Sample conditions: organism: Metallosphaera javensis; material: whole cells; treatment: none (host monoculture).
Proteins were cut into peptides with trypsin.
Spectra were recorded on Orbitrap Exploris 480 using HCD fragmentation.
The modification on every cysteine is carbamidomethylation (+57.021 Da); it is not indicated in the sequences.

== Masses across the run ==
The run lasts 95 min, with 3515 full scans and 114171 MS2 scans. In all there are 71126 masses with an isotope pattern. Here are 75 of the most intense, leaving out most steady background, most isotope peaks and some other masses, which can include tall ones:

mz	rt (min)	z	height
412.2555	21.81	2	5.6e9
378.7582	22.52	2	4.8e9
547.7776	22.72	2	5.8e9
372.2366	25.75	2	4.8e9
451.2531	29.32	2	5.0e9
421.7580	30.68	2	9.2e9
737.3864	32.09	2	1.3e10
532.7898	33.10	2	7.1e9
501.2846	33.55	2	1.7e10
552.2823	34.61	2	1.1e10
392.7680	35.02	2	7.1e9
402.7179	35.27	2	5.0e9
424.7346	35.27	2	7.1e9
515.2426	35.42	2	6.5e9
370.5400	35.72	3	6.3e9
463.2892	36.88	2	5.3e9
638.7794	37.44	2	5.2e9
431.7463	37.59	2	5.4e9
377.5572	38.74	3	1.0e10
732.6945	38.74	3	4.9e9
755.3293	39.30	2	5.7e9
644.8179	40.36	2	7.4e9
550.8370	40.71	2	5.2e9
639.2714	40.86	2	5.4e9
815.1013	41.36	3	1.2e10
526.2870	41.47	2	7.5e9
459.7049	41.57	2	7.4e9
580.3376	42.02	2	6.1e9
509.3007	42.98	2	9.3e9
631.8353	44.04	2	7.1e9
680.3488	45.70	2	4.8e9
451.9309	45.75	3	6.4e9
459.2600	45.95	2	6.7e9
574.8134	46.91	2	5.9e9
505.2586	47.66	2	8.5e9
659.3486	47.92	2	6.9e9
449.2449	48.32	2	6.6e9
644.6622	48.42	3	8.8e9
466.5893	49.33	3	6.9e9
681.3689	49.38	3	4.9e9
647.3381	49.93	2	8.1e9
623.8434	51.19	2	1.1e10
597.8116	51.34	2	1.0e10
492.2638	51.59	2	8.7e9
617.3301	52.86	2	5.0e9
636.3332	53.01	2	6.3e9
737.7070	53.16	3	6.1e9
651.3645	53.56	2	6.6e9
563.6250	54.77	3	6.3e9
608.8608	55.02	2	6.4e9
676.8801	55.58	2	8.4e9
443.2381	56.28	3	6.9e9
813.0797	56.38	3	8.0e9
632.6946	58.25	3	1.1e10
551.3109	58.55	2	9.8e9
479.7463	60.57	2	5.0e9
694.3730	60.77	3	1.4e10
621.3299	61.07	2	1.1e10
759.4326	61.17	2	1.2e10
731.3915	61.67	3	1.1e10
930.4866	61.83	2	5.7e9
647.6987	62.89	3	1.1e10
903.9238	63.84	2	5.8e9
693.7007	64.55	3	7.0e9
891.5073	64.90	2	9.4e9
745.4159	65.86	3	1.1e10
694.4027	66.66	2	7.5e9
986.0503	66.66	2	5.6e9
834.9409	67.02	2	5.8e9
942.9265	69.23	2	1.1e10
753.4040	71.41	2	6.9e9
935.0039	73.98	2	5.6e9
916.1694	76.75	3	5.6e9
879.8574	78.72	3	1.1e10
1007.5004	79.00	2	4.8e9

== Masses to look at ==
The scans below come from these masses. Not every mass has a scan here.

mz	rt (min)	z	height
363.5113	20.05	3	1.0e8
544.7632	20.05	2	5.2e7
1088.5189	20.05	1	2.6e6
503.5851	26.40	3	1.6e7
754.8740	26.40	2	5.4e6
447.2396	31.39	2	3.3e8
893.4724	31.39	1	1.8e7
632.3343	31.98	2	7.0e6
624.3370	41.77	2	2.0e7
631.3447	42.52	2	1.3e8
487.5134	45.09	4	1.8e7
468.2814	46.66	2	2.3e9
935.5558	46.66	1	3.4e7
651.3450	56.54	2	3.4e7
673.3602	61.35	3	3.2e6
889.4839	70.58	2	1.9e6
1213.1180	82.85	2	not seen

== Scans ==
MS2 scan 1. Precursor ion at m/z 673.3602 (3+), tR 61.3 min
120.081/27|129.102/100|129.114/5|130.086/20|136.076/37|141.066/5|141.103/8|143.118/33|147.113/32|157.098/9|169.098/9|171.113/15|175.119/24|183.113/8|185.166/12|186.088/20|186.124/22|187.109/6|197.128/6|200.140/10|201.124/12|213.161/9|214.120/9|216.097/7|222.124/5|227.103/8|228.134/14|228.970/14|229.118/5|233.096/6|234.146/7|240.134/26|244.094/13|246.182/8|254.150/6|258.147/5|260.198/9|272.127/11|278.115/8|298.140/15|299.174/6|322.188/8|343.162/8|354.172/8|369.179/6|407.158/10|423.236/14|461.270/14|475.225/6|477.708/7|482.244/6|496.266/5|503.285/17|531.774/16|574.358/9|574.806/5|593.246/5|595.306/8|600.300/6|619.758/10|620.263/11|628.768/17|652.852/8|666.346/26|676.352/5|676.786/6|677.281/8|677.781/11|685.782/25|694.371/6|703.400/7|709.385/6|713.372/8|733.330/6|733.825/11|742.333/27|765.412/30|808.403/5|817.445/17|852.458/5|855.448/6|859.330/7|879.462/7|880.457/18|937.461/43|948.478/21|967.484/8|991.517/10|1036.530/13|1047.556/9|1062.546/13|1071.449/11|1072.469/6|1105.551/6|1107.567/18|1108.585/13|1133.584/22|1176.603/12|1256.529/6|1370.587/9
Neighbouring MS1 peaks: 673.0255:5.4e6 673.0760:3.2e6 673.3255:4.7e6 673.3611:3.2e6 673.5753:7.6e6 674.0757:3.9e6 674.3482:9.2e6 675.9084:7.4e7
Fragment assignments: 147.113 [y1 +K]; 246.182 [y2 +V]; 461.270 [y5 +SGA]; 574.358 [y6 +I]; 703.400 [y7 +E]; 817.445 [y8 +N]; 948.478 [y9 +M]; 1047.556 [y10 +V]; 1176.603 [y11 +E]; 652.852 [y12^2+ +K]; 709.385 [y13^2+ +I]; 880.457 [y16^2+ +NLD]; 258.147 [b2 +EK]; 600.300 [b5 +NLD]; 713.372 [b6 +I]; 129.102 [y1-H2O]; 130.086 [y1-NH3]; 240.134 [b2-H2O]; 354.172 [b3-H2O]
Candidate: EKNLDIKEVMNEISGAVK as its M+1 isotope (prob. 0.99)

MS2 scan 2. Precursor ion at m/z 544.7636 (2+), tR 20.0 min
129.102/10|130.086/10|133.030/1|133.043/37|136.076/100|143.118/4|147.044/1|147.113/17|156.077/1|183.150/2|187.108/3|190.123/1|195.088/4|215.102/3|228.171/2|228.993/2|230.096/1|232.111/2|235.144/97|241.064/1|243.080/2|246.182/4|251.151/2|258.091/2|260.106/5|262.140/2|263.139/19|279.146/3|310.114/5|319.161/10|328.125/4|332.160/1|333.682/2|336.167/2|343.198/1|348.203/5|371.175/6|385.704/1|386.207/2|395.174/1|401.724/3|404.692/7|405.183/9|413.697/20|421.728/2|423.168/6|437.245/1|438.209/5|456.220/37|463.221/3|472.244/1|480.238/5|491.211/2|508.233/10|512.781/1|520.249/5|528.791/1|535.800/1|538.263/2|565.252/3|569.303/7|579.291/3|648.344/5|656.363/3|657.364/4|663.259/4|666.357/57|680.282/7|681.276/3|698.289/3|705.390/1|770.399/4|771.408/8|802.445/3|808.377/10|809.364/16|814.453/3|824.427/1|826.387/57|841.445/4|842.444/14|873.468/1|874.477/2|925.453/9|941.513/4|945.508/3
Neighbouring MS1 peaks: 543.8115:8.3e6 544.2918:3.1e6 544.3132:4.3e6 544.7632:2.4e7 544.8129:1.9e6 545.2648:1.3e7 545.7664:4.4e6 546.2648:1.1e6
Fragment assignments: 147.113 [y1 +K]; 262.140 [y2 +D]; 319.161 [y3 +G]; 456.220 [y4 +H]; 569.303 [y5 +I]; 666.357 [y6 +P]; 333.682 [y6^2+]; 826.387 [y7 +C]; 413.697 [y7^2+]; 925.453 [y8 +V]; 263.139 [b2 +YV]; 423.168 [b3 +C]; 129.102 [y1-H2O]; 130.086 [y1-NH3]; 438.209 [y4-H2O]; 648.344 [y6-H2O]; 808.377 [y7-H2O]; 404.692 [y7-H2O^2+]; 405.183 [y7-NH3^2+]; 235.144 [a2]; 395.174 [a3]; 195.088 [internal HG]; 230.096 [internal CP-CO]; 232.111 [internal VC-CO]; 251.151 [internal IH]; 258.091 [internal CP]; 260.106 [internal VC]; 310.114 [internal HGD]; 348.203 [internal PIH]; 371.175 [internal CPI]; 508.233 [internal CPIH]; 520.249 [internal PIHGD]; 133.043 [C(cam) immonium]; 136.076 [Y immonium]
Candidate: YVCPIHGDK (prob. 0.99)

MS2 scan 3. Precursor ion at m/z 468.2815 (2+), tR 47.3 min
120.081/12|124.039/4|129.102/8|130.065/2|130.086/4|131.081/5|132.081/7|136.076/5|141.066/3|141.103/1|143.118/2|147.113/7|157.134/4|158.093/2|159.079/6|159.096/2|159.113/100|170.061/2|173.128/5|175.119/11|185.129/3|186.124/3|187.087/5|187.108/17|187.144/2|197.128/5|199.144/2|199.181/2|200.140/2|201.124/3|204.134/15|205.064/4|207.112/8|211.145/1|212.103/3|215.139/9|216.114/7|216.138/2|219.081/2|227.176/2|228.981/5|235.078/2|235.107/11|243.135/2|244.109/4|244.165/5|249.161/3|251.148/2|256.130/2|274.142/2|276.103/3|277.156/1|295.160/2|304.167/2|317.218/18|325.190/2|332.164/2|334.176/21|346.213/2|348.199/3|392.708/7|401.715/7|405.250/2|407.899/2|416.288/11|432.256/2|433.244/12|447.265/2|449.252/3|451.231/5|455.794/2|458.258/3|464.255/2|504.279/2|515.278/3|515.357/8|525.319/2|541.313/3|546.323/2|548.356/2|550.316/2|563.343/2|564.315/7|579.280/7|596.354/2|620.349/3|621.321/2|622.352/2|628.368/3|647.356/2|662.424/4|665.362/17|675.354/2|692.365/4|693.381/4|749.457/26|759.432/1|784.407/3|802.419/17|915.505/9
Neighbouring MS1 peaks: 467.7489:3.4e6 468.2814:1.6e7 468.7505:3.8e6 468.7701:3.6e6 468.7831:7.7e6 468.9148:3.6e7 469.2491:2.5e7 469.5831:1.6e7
Fragment assignments: 147.113 [y1 +K]; 204.134 [y2 +G]; 317.218 [y3 +L]; 416.288 [y4 +V]; 515.357 [y5 +V]; 662.424 [y6 +F]; 749.457 [y7 +S]; 187.108 [b2 +SV]; 274.142 [b3 +S]; 129.102 [y1-H2O]; 130.086 [y1-NH3]; 186.124 [y2-H2O]; 256.130 [b3-H2O]; 159.113 [a2]; 334.176 [internal VSF]; 346.213 [internal FVV]; 433.244 [internal VSFV]; 120.081 [F immonium]
Candidate: SVSFVVLGK (prob. 0.99)
Likely co-fragmented peptide: TGM(ox)ALLHTLFER/3 at m/z 468.91, with 175.119 [y1]; 451.231 [y3]; 564.315 [y4]; 665.362 [y5]; 802.419 [y6]; 915.505 [y7]

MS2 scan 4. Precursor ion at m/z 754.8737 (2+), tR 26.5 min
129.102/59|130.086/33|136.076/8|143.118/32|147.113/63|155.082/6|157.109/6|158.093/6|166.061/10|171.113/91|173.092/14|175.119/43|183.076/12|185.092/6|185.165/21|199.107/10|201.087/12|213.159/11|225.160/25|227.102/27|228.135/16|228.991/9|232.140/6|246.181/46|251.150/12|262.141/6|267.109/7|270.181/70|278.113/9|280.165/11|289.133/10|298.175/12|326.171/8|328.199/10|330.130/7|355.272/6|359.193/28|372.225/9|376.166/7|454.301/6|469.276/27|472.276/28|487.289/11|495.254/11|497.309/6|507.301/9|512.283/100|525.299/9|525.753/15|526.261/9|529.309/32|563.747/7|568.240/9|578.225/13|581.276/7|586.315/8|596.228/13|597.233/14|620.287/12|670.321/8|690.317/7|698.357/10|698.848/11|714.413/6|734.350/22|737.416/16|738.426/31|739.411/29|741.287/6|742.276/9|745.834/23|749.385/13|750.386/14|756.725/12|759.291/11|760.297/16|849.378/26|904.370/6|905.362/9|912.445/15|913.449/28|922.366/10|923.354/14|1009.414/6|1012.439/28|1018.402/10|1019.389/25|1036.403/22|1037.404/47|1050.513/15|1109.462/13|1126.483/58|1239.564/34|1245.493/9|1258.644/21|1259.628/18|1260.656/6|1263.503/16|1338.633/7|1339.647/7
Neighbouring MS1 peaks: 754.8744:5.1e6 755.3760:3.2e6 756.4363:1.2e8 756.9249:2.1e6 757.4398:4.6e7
Fragment assignments: 147.113 [y1 +K]; 262.141 [y2 +D]; 359.193 [y3 +P]; 487.289 [y4 +K]; 734.350 [y6 +SC]; 849.378 [y7 +D]; 1012.439 [y8 +Y]; 1126.483 [y9 +N]; 563.747 [y9^2+]; 1239.564 [y10 +I]; 620.287 [y10^2+]; 1338.633 [y11 +V]; 171.113 [b2 +VA]; 270.181 [b3 +V]; 497.309 [b5 +IN]; 129.102 [y1-H2O]; 130.086 [y1-NH3]; 469.276 [y4-H2O]; 1109.462 [y9-NH3]; 143.118 [a2]; 376.166 [internal SCK]; 136.076 [Y immonium]; 1339.647 [y11 13C]
Candidate: VAVINYDSCKPDK (prob. 0.99)

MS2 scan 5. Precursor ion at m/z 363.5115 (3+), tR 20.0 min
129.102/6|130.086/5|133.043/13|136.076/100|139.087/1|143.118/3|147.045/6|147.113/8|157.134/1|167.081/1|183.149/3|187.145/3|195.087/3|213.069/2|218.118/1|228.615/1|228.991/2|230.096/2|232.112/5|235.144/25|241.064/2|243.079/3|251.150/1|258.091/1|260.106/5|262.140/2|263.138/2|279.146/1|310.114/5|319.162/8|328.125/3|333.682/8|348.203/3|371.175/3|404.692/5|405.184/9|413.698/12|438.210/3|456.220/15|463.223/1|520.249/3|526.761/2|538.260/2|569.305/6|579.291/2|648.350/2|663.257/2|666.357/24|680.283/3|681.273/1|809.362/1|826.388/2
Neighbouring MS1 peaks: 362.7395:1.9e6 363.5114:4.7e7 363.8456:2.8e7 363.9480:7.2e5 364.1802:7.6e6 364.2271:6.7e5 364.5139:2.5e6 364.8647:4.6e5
Same neutral mass as scan 2, in a different charge state and at about the same time. Shared peaks include that scan's y2, y3, y4, y5, y6, y6^2+, y7 and y7^2+.
Fragment assignments: 147.113 [y1 +K]; 262.140 [y2 +D]; 319.162 [y3 +G]; 456.220 [y4 +H]; 228.615 [y4^2+]; 569.305 [y5 +I]; 666.357 [y6 +P]; 333.682 [y6^2+]; 826.388 [y7 +C]; 413.698 [y7^2+]; 263.138 [b2 +YV]; 129.102 [y1-H2O]; 130.086 [y1-NH3]; 438.210 [y4-H2O]; 648.350 [y6-H2O]; 404.692 [y7-H2O^2+]; 405.184 [y7-NH3^2+]; 235.144 [a2]; 195.087 [internal HG]; 230.096 [internal CP-CO]; 232.112 [internal VC-CO]; 251.150 [internal IH]; 258.091 [internal CP]; 260.106 [internal VC]; 310.114 [internal HGD]; 348.203 [internal PIH]; 371.175 [internal CPI]; 520.249 [internal PIHGD]; 133.043 [C(cam) immonium]; 136.076 [Y immonium]
Candidate: YVCPIHGDK (prob. 0.99)

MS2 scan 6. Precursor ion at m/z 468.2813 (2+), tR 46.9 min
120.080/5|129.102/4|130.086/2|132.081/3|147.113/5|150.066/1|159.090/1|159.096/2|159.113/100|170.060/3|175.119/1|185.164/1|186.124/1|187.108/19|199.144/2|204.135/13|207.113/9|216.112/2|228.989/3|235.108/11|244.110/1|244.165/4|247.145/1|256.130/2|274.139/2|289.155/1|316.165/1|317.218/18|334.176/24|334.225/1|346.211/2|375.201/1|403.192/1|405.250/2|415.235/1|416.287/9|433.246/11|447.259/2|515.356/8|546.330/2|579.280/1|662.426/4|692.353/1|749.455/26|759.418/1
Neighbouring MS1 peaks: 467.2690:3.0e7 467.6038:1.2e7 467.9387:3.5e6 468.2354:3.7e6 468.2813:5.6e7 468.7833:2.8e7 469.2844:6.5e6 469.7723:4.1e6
Same precursor as scan 3 and at about the same time. Shared peaks include that scan's b3, y1, y2, y3, y4, y5, y6 and y7.
Fragment assignments: 147.113 [y1 +K]; 204.135 [y2 +G]; 317.218 [y3 +L]; 416.287 [y4 +V]; 515.356 [y5 +V]; 662.426 [y6 +F]; 749.455 [y7 +S]; 187.108 [b2 +SV]; 274.139 [b3 +S]; 129.102 [y1-H2O]; 130.086 [y1-NH3]; 186.124 [y2-H2O]; 256.130 [b3-H2O]; 159.113 [a2]; 199.144 [internal VV]; 207.113 [internal SF-CO]; 235.108 [internal SF]; 247.145 [internal FV]; 316.165 [internal VSF-H2O]; 334.176 [internal VSF]; 346.211 [internal FVV]; 433.246 [internal VSFV]; 120.080 [F immonium]
Candidate: SVSFVVLGK (prob. 0.99)

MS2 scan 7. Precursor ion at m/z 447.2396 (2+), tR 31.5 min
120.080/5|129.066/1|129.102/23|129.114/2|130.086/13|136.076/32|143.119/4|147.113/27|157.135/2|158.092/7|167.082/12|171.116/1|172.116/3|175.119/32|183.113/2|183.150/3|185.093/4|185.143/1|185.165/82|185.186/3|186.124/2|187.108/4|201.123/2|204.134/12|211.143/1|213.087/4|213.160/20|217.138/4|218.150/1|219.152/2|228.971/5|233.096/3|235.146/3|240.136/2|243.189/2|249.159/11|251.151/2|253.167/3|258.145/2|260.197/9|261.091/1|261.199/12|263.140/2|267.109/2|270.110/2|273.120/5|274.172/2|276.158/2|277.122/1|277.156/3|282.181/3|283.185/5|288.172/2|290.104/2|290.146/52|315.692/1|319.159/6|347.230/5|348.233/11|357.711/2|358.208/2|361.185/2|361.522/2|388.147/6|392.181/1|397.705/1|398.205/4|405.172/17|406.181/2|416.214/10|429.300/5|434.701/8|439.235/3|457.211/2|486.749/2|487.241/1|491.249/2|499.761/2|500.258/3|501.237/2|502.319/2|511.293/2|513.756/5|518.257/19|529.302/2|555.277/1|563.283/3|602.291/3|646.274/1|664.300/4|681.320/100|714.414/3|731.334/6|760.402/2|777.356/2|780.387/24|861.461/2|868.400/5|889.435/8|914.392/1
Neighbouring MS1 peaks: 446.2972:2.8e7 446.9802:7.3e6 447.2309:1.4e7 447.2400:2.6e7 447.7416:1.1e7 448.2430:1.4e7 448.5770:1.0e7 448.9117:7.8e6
Fragment assignments: 175.119 [y1 +R]; 290.146 [y2 +D]; 405.172 [y3 +D]; 518.257 [y4 +I]; 681.320 [y5 +Y]; 780.387 [y6 +V]; 213.160 [b2 +IV]; 158.092 [y1-NH3]; 273.120 [y2-NH3]; 388.147 [y3-NH3]; 185.165 [a2]; 235.146 [internal VY-CO]; 249.159 [internal YI-CO]; 263.140 [internal VY]; 277.156 [internal YI]; 392.181 [internal YID]; 491.249 [internal VYID]; 129.114 [R immonium]; 136.076 [Y immonium]
Candidate: IVYIDDR (prob. 0.99)

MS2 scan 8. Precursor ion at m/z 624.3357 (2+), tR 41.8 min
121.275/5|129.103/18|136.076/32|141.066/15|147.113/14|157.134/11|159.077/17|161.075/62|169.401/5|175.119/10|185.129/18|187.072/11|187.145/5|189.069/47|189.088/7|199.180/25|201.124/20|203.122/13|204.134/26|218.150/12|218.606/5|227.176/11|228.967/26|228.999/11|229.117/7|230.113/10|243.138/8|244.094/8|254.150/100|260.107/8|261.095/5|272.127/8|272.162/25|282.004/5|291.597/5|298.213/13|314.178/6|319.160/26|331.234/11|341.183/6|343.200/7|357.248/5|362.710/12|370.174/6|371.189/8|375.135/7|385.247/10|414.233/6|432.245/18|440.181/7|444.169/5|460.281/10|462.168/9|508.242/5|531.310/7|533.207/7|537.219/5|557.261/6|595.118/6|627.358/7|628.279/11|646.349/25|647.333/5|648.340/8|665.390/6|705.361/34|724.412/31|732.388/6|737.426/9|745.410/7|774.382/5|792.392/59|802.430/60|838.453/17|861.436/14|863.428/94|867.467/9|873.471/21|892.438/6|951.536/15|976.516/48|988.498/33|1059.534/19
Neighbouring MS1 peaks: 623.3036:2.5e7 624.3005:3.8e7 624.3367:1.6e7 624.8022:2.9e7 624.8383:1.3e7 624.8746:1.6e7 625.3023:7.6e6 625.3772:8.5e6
Fragment assignments: 147.113 [y1 +K]; 218.150 [y2 +A]; 331.234 [y3 +L]; 460.281 [y4 +E]; 648.340 [y6 +GM]; 705.361 [y7 +G]; 792.392 [y8 +S]; 863.428 [y9 +A]; 976.516 [y10 +I]; 159.077 [b2 +GT]; 272.162 [b3 +I]; 385.247 [b4 +I]; 129.103 [y1-H2O]; 201.124 [y2-NH3]; 774.382 [y8-H2O]; 141.066 [b2-H2O]; 254.150 [b3-H2O]; 357.248 [a4]; 298.213 [internal IIA]; 375.135 [internal GGME]
Candidate: GTIIASGGMELAK (prob. 0.99)

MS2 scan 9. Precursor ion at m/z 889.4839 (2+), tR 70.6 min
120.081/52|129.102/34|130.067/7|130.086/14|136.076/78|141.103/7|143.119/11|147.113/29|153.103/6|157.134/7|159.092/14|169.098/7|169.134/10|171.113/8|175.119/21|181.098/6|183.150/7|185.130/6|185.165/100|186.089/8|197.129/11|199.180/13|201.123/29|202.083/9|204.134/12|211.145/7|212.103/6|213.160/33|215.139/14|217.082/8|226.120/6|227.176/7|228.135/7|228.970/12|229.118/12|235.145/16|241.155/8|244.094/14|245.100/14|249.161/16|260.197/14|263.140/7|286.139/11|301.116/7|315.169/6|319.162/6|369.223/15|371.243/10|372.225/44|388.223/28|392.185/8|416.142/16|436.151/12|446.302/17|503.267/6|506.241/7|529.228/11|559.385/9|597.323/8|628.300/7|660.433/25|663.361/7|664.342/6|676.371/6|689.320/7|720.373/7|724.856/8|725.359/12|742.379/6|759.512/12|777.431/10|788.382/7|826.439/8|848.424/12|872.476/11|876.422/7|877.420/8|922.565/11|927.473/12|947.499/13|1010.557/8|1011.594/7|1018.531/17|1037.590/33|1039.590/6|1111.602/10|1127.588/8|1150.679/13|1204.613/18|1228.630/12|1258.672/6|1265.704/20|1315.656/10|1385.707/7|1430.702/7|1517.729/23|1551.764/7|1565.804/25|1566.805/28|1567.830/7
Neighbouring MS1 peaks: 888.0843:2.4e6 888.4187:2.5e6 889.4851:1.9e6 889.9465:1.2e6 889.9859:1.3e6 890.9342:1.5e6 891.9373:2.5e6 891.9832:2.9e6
Fragment assignments: 147.113 [y1 +K]; 260.197 [y2 +I]; 446.302 [y4 +SV]; 559.385 [y5 +L]; 660.433 [y6 +T]; 759.512 [y7 +V]; 922.565 [y8 +Y]; 1037.590 [y9 +D]; 1150.679 [y10 +I]; 1265.704 [y11 +D]; 1565.804 [y14 +GDQ]; 213.160 [b2 +VI]; 628.300 [b6]; 129.102 [y1-H2O]; 130.086 [y1-NH3]; 1315.656 [b12-NH3]; 185.165 [a2]; 286.139 [internal IGD]; 301.116 [internal GDQ]; 392.185 [internal IDY]; 416.142 [internal GDQD]; 136.076 [Y immonium]; 1566.805 [y14 13C]
Candidate: VIGDQDIDYVTLSVIK (prob. 0.99)

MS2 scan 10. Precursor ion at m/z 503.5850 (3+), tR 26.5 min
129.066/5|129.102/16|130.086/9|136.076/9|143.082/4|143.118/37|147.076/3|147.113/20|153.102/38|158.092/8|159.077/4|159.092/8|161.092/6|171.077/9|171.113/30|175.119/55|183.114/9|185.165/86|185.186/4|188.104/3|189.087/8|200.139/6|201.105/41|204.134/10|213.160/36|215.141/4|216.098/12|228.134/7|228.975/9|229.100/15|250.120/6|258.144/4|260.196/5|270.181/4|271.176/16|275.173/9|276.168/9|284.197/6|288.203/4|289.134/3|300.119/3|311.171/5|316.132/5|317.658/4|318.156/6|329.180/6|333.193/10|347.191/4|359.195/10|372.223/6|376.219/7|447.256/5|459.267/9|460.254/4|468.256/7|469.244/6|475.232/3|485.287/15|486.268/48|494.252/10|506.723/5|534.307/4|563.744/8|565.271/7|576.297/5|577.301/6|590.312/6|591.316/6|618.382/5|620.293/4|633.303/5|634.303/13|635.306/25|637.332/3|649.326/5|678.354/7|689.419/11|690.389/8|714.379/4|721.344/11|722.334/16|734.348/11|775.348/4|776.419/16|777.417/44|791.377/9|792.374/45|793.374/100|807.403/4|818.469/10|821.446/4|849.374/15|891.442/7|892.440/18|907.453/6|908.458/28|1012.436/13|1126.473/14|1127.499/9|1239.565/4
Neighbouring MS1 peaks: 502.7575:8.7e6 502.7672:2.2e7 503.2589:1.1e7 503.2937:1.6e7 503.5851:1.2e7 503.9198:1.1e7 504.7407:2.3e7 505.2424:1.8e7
The same neutral mass as scan 4, in a different charge state and at about the same time. The peaks in common include that scan's y3, y6, y7, y8, y9, y9^2+, y10 and y10^2+.
Fragment assignments: 147.113 [y1 +K]; 359.195 [y3 +PD]; 734.348 [y6 +SCK]; 849.374 [y7 +D]; 1012.436 [y8 +Y]; 506.723 [y8^2+]; 1126.473 [y9 +N]; 563.744 [y9^2+]; 1239.565 [y10 +I]; 620.293 [y10^2+]; 171.113 [b2 +VA]; 270.181 [b3 +V]; 129.102 [y1-H2O]; 130.086 [y1-NH3]; 153.102 [b2-H2O]; 143.118 [a2]; 136.076 [Y immonium]
Candidate: VAVINYDSCKPDK (prob. 0.99)

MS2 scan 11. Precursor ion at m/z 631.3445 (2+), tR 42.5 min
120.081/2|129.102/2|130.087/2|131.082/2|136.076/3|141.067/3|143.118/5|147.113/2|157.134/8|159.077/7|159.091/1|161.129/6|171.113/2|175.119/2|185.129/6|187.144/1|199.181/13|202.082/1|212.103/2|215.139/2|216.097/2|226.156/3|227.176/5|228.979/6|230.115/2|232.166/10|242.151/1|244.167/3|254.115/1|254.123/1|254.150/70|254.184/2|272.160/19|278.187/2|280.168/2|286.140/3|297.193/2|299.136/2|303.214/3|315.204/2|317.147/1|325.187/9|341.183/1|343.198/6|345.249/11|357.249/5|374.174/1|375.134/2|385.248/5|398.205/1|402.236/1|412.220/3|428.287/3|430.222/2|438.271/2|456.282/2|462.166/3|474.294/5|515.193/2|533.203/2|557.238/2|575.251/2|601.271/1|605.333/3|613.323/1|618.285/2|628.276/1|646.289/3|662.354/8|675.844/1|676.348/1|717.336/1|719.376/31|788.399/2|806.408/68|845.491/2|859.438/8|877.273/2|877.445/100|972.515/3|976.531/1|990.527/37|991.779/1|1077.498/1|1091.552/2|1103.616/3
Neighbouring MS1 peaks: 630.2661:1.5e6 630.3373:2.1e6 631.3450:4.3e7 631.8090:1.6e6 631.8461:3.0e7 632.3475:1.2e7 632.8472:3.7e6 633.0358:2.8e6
Fragment assignments: none made
Candidate: unknown

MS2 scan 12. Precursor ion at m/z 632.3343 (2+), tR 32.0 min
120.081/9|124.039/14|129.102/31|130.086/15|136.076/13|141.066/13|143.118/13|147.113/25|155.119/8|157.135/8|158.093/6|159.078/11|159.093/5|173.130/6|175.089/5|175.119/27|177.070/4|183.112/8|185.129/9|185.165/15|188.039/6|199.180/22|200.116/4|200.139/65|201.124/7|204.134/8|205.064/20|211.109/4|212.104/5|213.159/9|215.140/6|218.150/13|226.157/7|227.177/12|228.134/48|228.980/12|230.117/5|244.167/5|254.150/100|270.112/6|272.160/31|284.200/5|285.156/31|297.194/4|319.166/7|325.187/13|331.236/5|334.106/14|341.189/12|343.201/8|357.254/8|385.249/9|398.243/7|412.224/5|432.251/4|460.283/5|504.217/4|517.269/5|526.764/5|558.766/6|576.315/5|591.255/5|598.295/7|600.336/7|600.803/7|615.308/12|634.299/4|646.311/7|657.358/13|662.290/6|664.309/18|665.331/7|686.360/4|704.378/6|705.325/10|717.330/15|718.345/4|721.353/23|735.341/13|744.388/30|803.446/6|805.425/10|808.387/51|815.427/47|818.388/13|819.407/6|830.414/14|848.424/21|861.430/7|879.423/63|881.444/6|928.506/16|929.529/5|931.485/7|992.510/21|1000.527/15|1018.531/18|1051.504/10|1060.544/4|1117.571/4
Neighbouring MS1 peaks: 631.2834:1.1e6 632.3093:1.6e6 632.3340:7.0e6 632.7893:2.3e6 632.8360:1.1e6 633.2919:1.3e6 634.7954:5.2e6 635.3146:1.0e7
Relative to scan 8, the neutral mass is about 16.00 Da heavier. Shared peaks include that scan's b2, b3, b4, y1, y2, y3 and y4. Shifted by that mass: scan 8's y7 to 721.353, y8 to 808.387, y9 to 879.423, y10 to 992.510.
Fragment assignments: 147.113 [y1 +K]; 218.150 [y2 +A]; 331.236 [y3 +L]; 460.283 [y4 +E]; 721.353 [y7 +GGM(ox)]; 808.387 [y8 +S]; 879.423 [y9 +A]; 992.510 [y10 +I]; 159.078 [b2 +GT]; 272.160 [b3 +I]; 385.249 [b4 +I]; 600.336 [b7 +ASG]; 657.358 [b8 +G]; 1117.571 [b12]; 129.102 [y1-H2O]; 130.086 [y1-NH3]; 200.139 [y2-H2O]; 201.124 [y2-NH3]; 646.311 [y6-H2O]; 744.388 [y8-CH4SO]; 815.427 [y9-CH4SO]; 861.430 [y9-H2O]; 928.506 [y10-CH4SO]; 141.066 [b2-H2O]; 254.150 [b3-H2O]; 244.167 [a3]; 334.106 [internal GM(ox)E]
Candidate: GTIIASGGM(ox)ELAK (prob. 0.99)

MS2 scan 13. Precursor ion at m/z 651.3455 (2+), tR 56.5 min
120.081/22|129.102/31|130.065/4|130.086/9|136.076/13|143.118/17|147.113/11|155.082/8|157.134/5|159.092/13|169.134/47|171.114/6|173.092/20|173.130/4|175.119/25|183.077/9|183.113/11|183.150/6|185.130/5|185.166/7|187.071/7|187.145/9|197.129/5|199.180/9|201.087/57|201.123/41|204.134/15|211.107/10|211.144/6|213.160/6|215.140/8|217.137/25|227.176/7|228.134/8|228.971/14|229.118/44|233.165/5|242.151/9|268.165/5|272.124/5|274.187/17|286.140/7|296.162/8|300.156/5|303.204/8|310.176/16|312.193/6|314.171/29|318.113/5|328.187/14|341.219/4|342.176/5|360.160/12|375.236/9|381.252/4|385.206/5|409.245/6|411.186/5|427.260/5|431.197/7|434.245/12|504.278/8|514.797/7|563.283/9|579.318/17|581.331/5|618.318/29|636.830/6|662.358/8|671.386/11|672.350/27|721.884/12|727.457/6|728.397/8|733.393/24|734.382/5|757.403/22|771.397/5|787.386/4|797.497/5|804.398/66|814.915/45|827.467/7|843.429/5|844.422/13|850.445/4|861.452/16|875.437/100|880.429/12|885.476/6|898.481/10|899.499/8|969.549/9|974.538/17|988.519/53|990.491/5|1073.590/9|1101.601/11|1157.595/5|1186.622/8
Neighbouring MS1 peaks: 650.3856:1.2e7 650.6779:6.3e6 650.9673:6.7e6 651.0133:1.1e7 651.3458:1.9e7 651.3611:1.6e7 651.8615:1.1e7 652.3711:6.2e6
Fragment assignments: 175.119 [y1 +R]; 375.236 [y3 +SL]; 504.278 [y4 +E]; 618.318 [y5 +N]; 804.398 [y6 +W]; 875.437 [y7 +A]; 988.519 [y8 +L]; 1101.601 [y9 +L]; 201.087 [b2 +EA]; 314.171 [b3 +L]; 183.077 [b2-H2O]; 296.162 [b3-H2O]; 409.245 [b4-H2O]; 173.092 [a2]; 159.092 [W immonium]
Candidate: EALLAWNESLR (prob. 0.99)

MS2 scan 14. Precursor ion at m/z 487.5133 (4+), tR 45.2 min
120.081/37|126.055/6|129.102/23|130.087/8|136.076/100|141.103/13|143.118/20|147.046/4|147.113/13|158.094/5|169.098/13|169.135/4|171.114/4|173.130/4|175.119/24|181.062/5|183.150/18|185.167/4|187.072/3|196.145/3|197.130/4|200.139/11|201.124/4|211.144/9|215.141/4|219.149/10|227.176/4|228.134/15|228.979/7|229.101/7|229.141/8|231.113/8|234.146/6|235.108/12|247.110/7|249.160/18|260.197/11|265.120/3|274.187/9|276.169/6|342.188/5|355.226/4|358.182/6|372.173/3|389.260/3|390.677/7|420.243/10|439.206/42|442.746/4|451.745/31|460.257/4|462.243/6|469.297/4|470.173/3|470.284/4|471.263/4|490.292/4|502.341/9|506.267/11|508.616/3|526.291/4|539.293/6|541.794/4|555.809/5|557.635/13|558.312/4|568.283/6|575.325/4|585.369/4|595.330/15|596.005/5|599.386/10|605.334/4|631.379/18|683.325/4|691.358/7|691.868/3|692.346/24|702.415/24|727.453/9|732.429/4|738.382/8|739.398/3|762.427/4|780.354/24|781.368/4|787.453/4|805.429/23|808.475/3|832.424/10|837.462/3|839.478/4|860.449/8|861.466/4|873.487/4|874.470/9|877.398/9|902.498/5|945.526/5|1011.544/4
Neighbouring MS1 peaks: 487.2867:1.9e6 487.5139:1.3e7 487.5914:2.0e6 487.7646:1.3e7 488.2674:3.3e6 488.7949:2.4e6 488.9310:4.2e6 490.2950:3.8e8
Fragment assignments: 175.119 [y1 +R]; 502.341 [y4 +ITI]; 631.379 [y5 +E]; 702.415 [y6 +A]; 839.478 [y7 +H]; 420.243 [y7^2+]; 506.267 [y9^2+ +GD]; 555.809 [y10^2+ +V]; 605.334 [y11^2+ +V]; 691.358 [y13^2+ +GD]; 762.427 [y14^2+ +K(me)]; 508.616 [y14^3+]; 557.635 [y15^3+ +F]; 595.330 [y16^3+ +L]; 738.382 [b6]; 837.462 [b7 +V]; 158.094 [y1-NH3]; 460.257 [b8-NH3^2+]; 249.160 [a2]; 120.081 [F immonium]; 136.076 [Y immonium]
Candidate: YLFK(me)GDVVGDHAEITIR (prob. 0.85); or something else (prob. 0.15)

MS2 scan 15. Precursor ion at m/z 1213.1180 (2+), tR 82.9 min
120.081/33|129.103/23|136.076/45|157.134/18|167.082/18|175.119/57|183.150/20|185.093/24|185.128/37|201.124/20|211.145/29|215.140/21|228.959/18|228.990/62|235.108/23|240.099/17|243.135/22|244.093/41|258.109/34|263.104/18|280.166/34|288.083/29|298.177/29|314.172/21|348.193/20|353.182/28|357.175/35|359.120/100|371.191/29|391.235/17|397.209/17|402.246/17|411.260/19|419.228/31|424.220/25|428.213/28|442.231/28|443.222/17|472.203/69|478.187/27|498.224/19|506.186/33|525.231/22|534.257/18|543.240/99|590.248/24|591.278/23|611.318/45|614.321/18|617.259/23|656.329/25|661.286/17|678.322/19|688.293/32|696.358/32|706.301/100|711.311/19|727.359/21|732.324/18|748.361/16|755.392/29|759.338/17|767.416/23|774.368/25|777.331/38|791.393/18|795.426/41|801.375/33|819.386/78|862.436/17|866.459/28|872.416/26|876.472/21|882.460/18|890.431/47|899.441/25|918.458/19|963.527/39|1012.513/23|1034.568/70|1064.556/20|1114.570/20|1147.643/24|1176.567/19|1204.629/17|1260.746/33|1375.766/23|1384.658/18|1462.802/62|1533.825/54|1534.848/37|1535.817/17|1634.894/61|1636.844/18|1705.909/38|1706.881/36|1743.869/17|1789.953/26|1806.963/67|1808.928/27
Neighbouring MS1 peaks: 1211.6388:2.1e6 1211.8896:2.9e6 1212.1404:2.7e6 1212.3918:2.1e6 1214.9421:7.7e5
Fragment assignments: 175.119 [y1 +R]; 963.527 [y9]; 1034.568 [y10 +A]; 1147.643 [y11 +I]; 1260.746 [y12 +L]; 1375.766 [y13 +D]; 1462.802 [y14 +S]; 1533.825 [y15 +A]; 767.416 [y15^2+]; 1634.894 [y16 +T]; 1705.909 [y17 +A]; 1806.963 [y18 +T]; 244.093 [b2 +DQ]; 359.120 [b3 +D]; 506.186 [b4 +F]; 1789.953 [y18-NH3]; 120.081 [F immonium]
Candidate: DQDFITATASDLIASMSISGLIR (prob. 0.99)

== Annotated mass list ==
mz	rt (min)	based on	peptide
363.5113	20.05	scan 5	YVCPIHGDK
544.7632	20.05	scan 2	YVCPIHGDK
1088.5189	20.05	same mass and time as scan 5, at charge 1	YVCPIHGDK
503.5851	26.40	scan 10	VAVINYDSCKPDK
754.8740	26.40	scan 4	VAVINYDSCKPDK
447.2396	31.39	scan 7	IVYIDDR
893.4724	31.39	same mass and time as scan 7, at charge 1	IVYIDDR
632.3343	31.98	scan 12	GTIIASGGM(ox)ELAK
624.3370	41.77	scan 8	GTIIASGGMELAK
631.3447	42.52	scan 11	unknown
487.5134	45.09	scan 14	YLFK(me)GDVVGDHAEITIR
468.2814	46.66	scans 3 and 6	SVSFVVLGK
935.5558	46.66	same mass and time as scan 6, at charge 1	SVSFVVLGK
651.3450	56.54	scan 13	EALLAWNESLR
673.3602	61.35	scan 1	EKNLDIKEVMNEISGAVK as its M+1 isotope
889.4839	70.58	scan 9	VIGDQDIDYVTLSVIK
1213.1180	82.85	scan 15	DQDFITATASDLIASMSISGLIR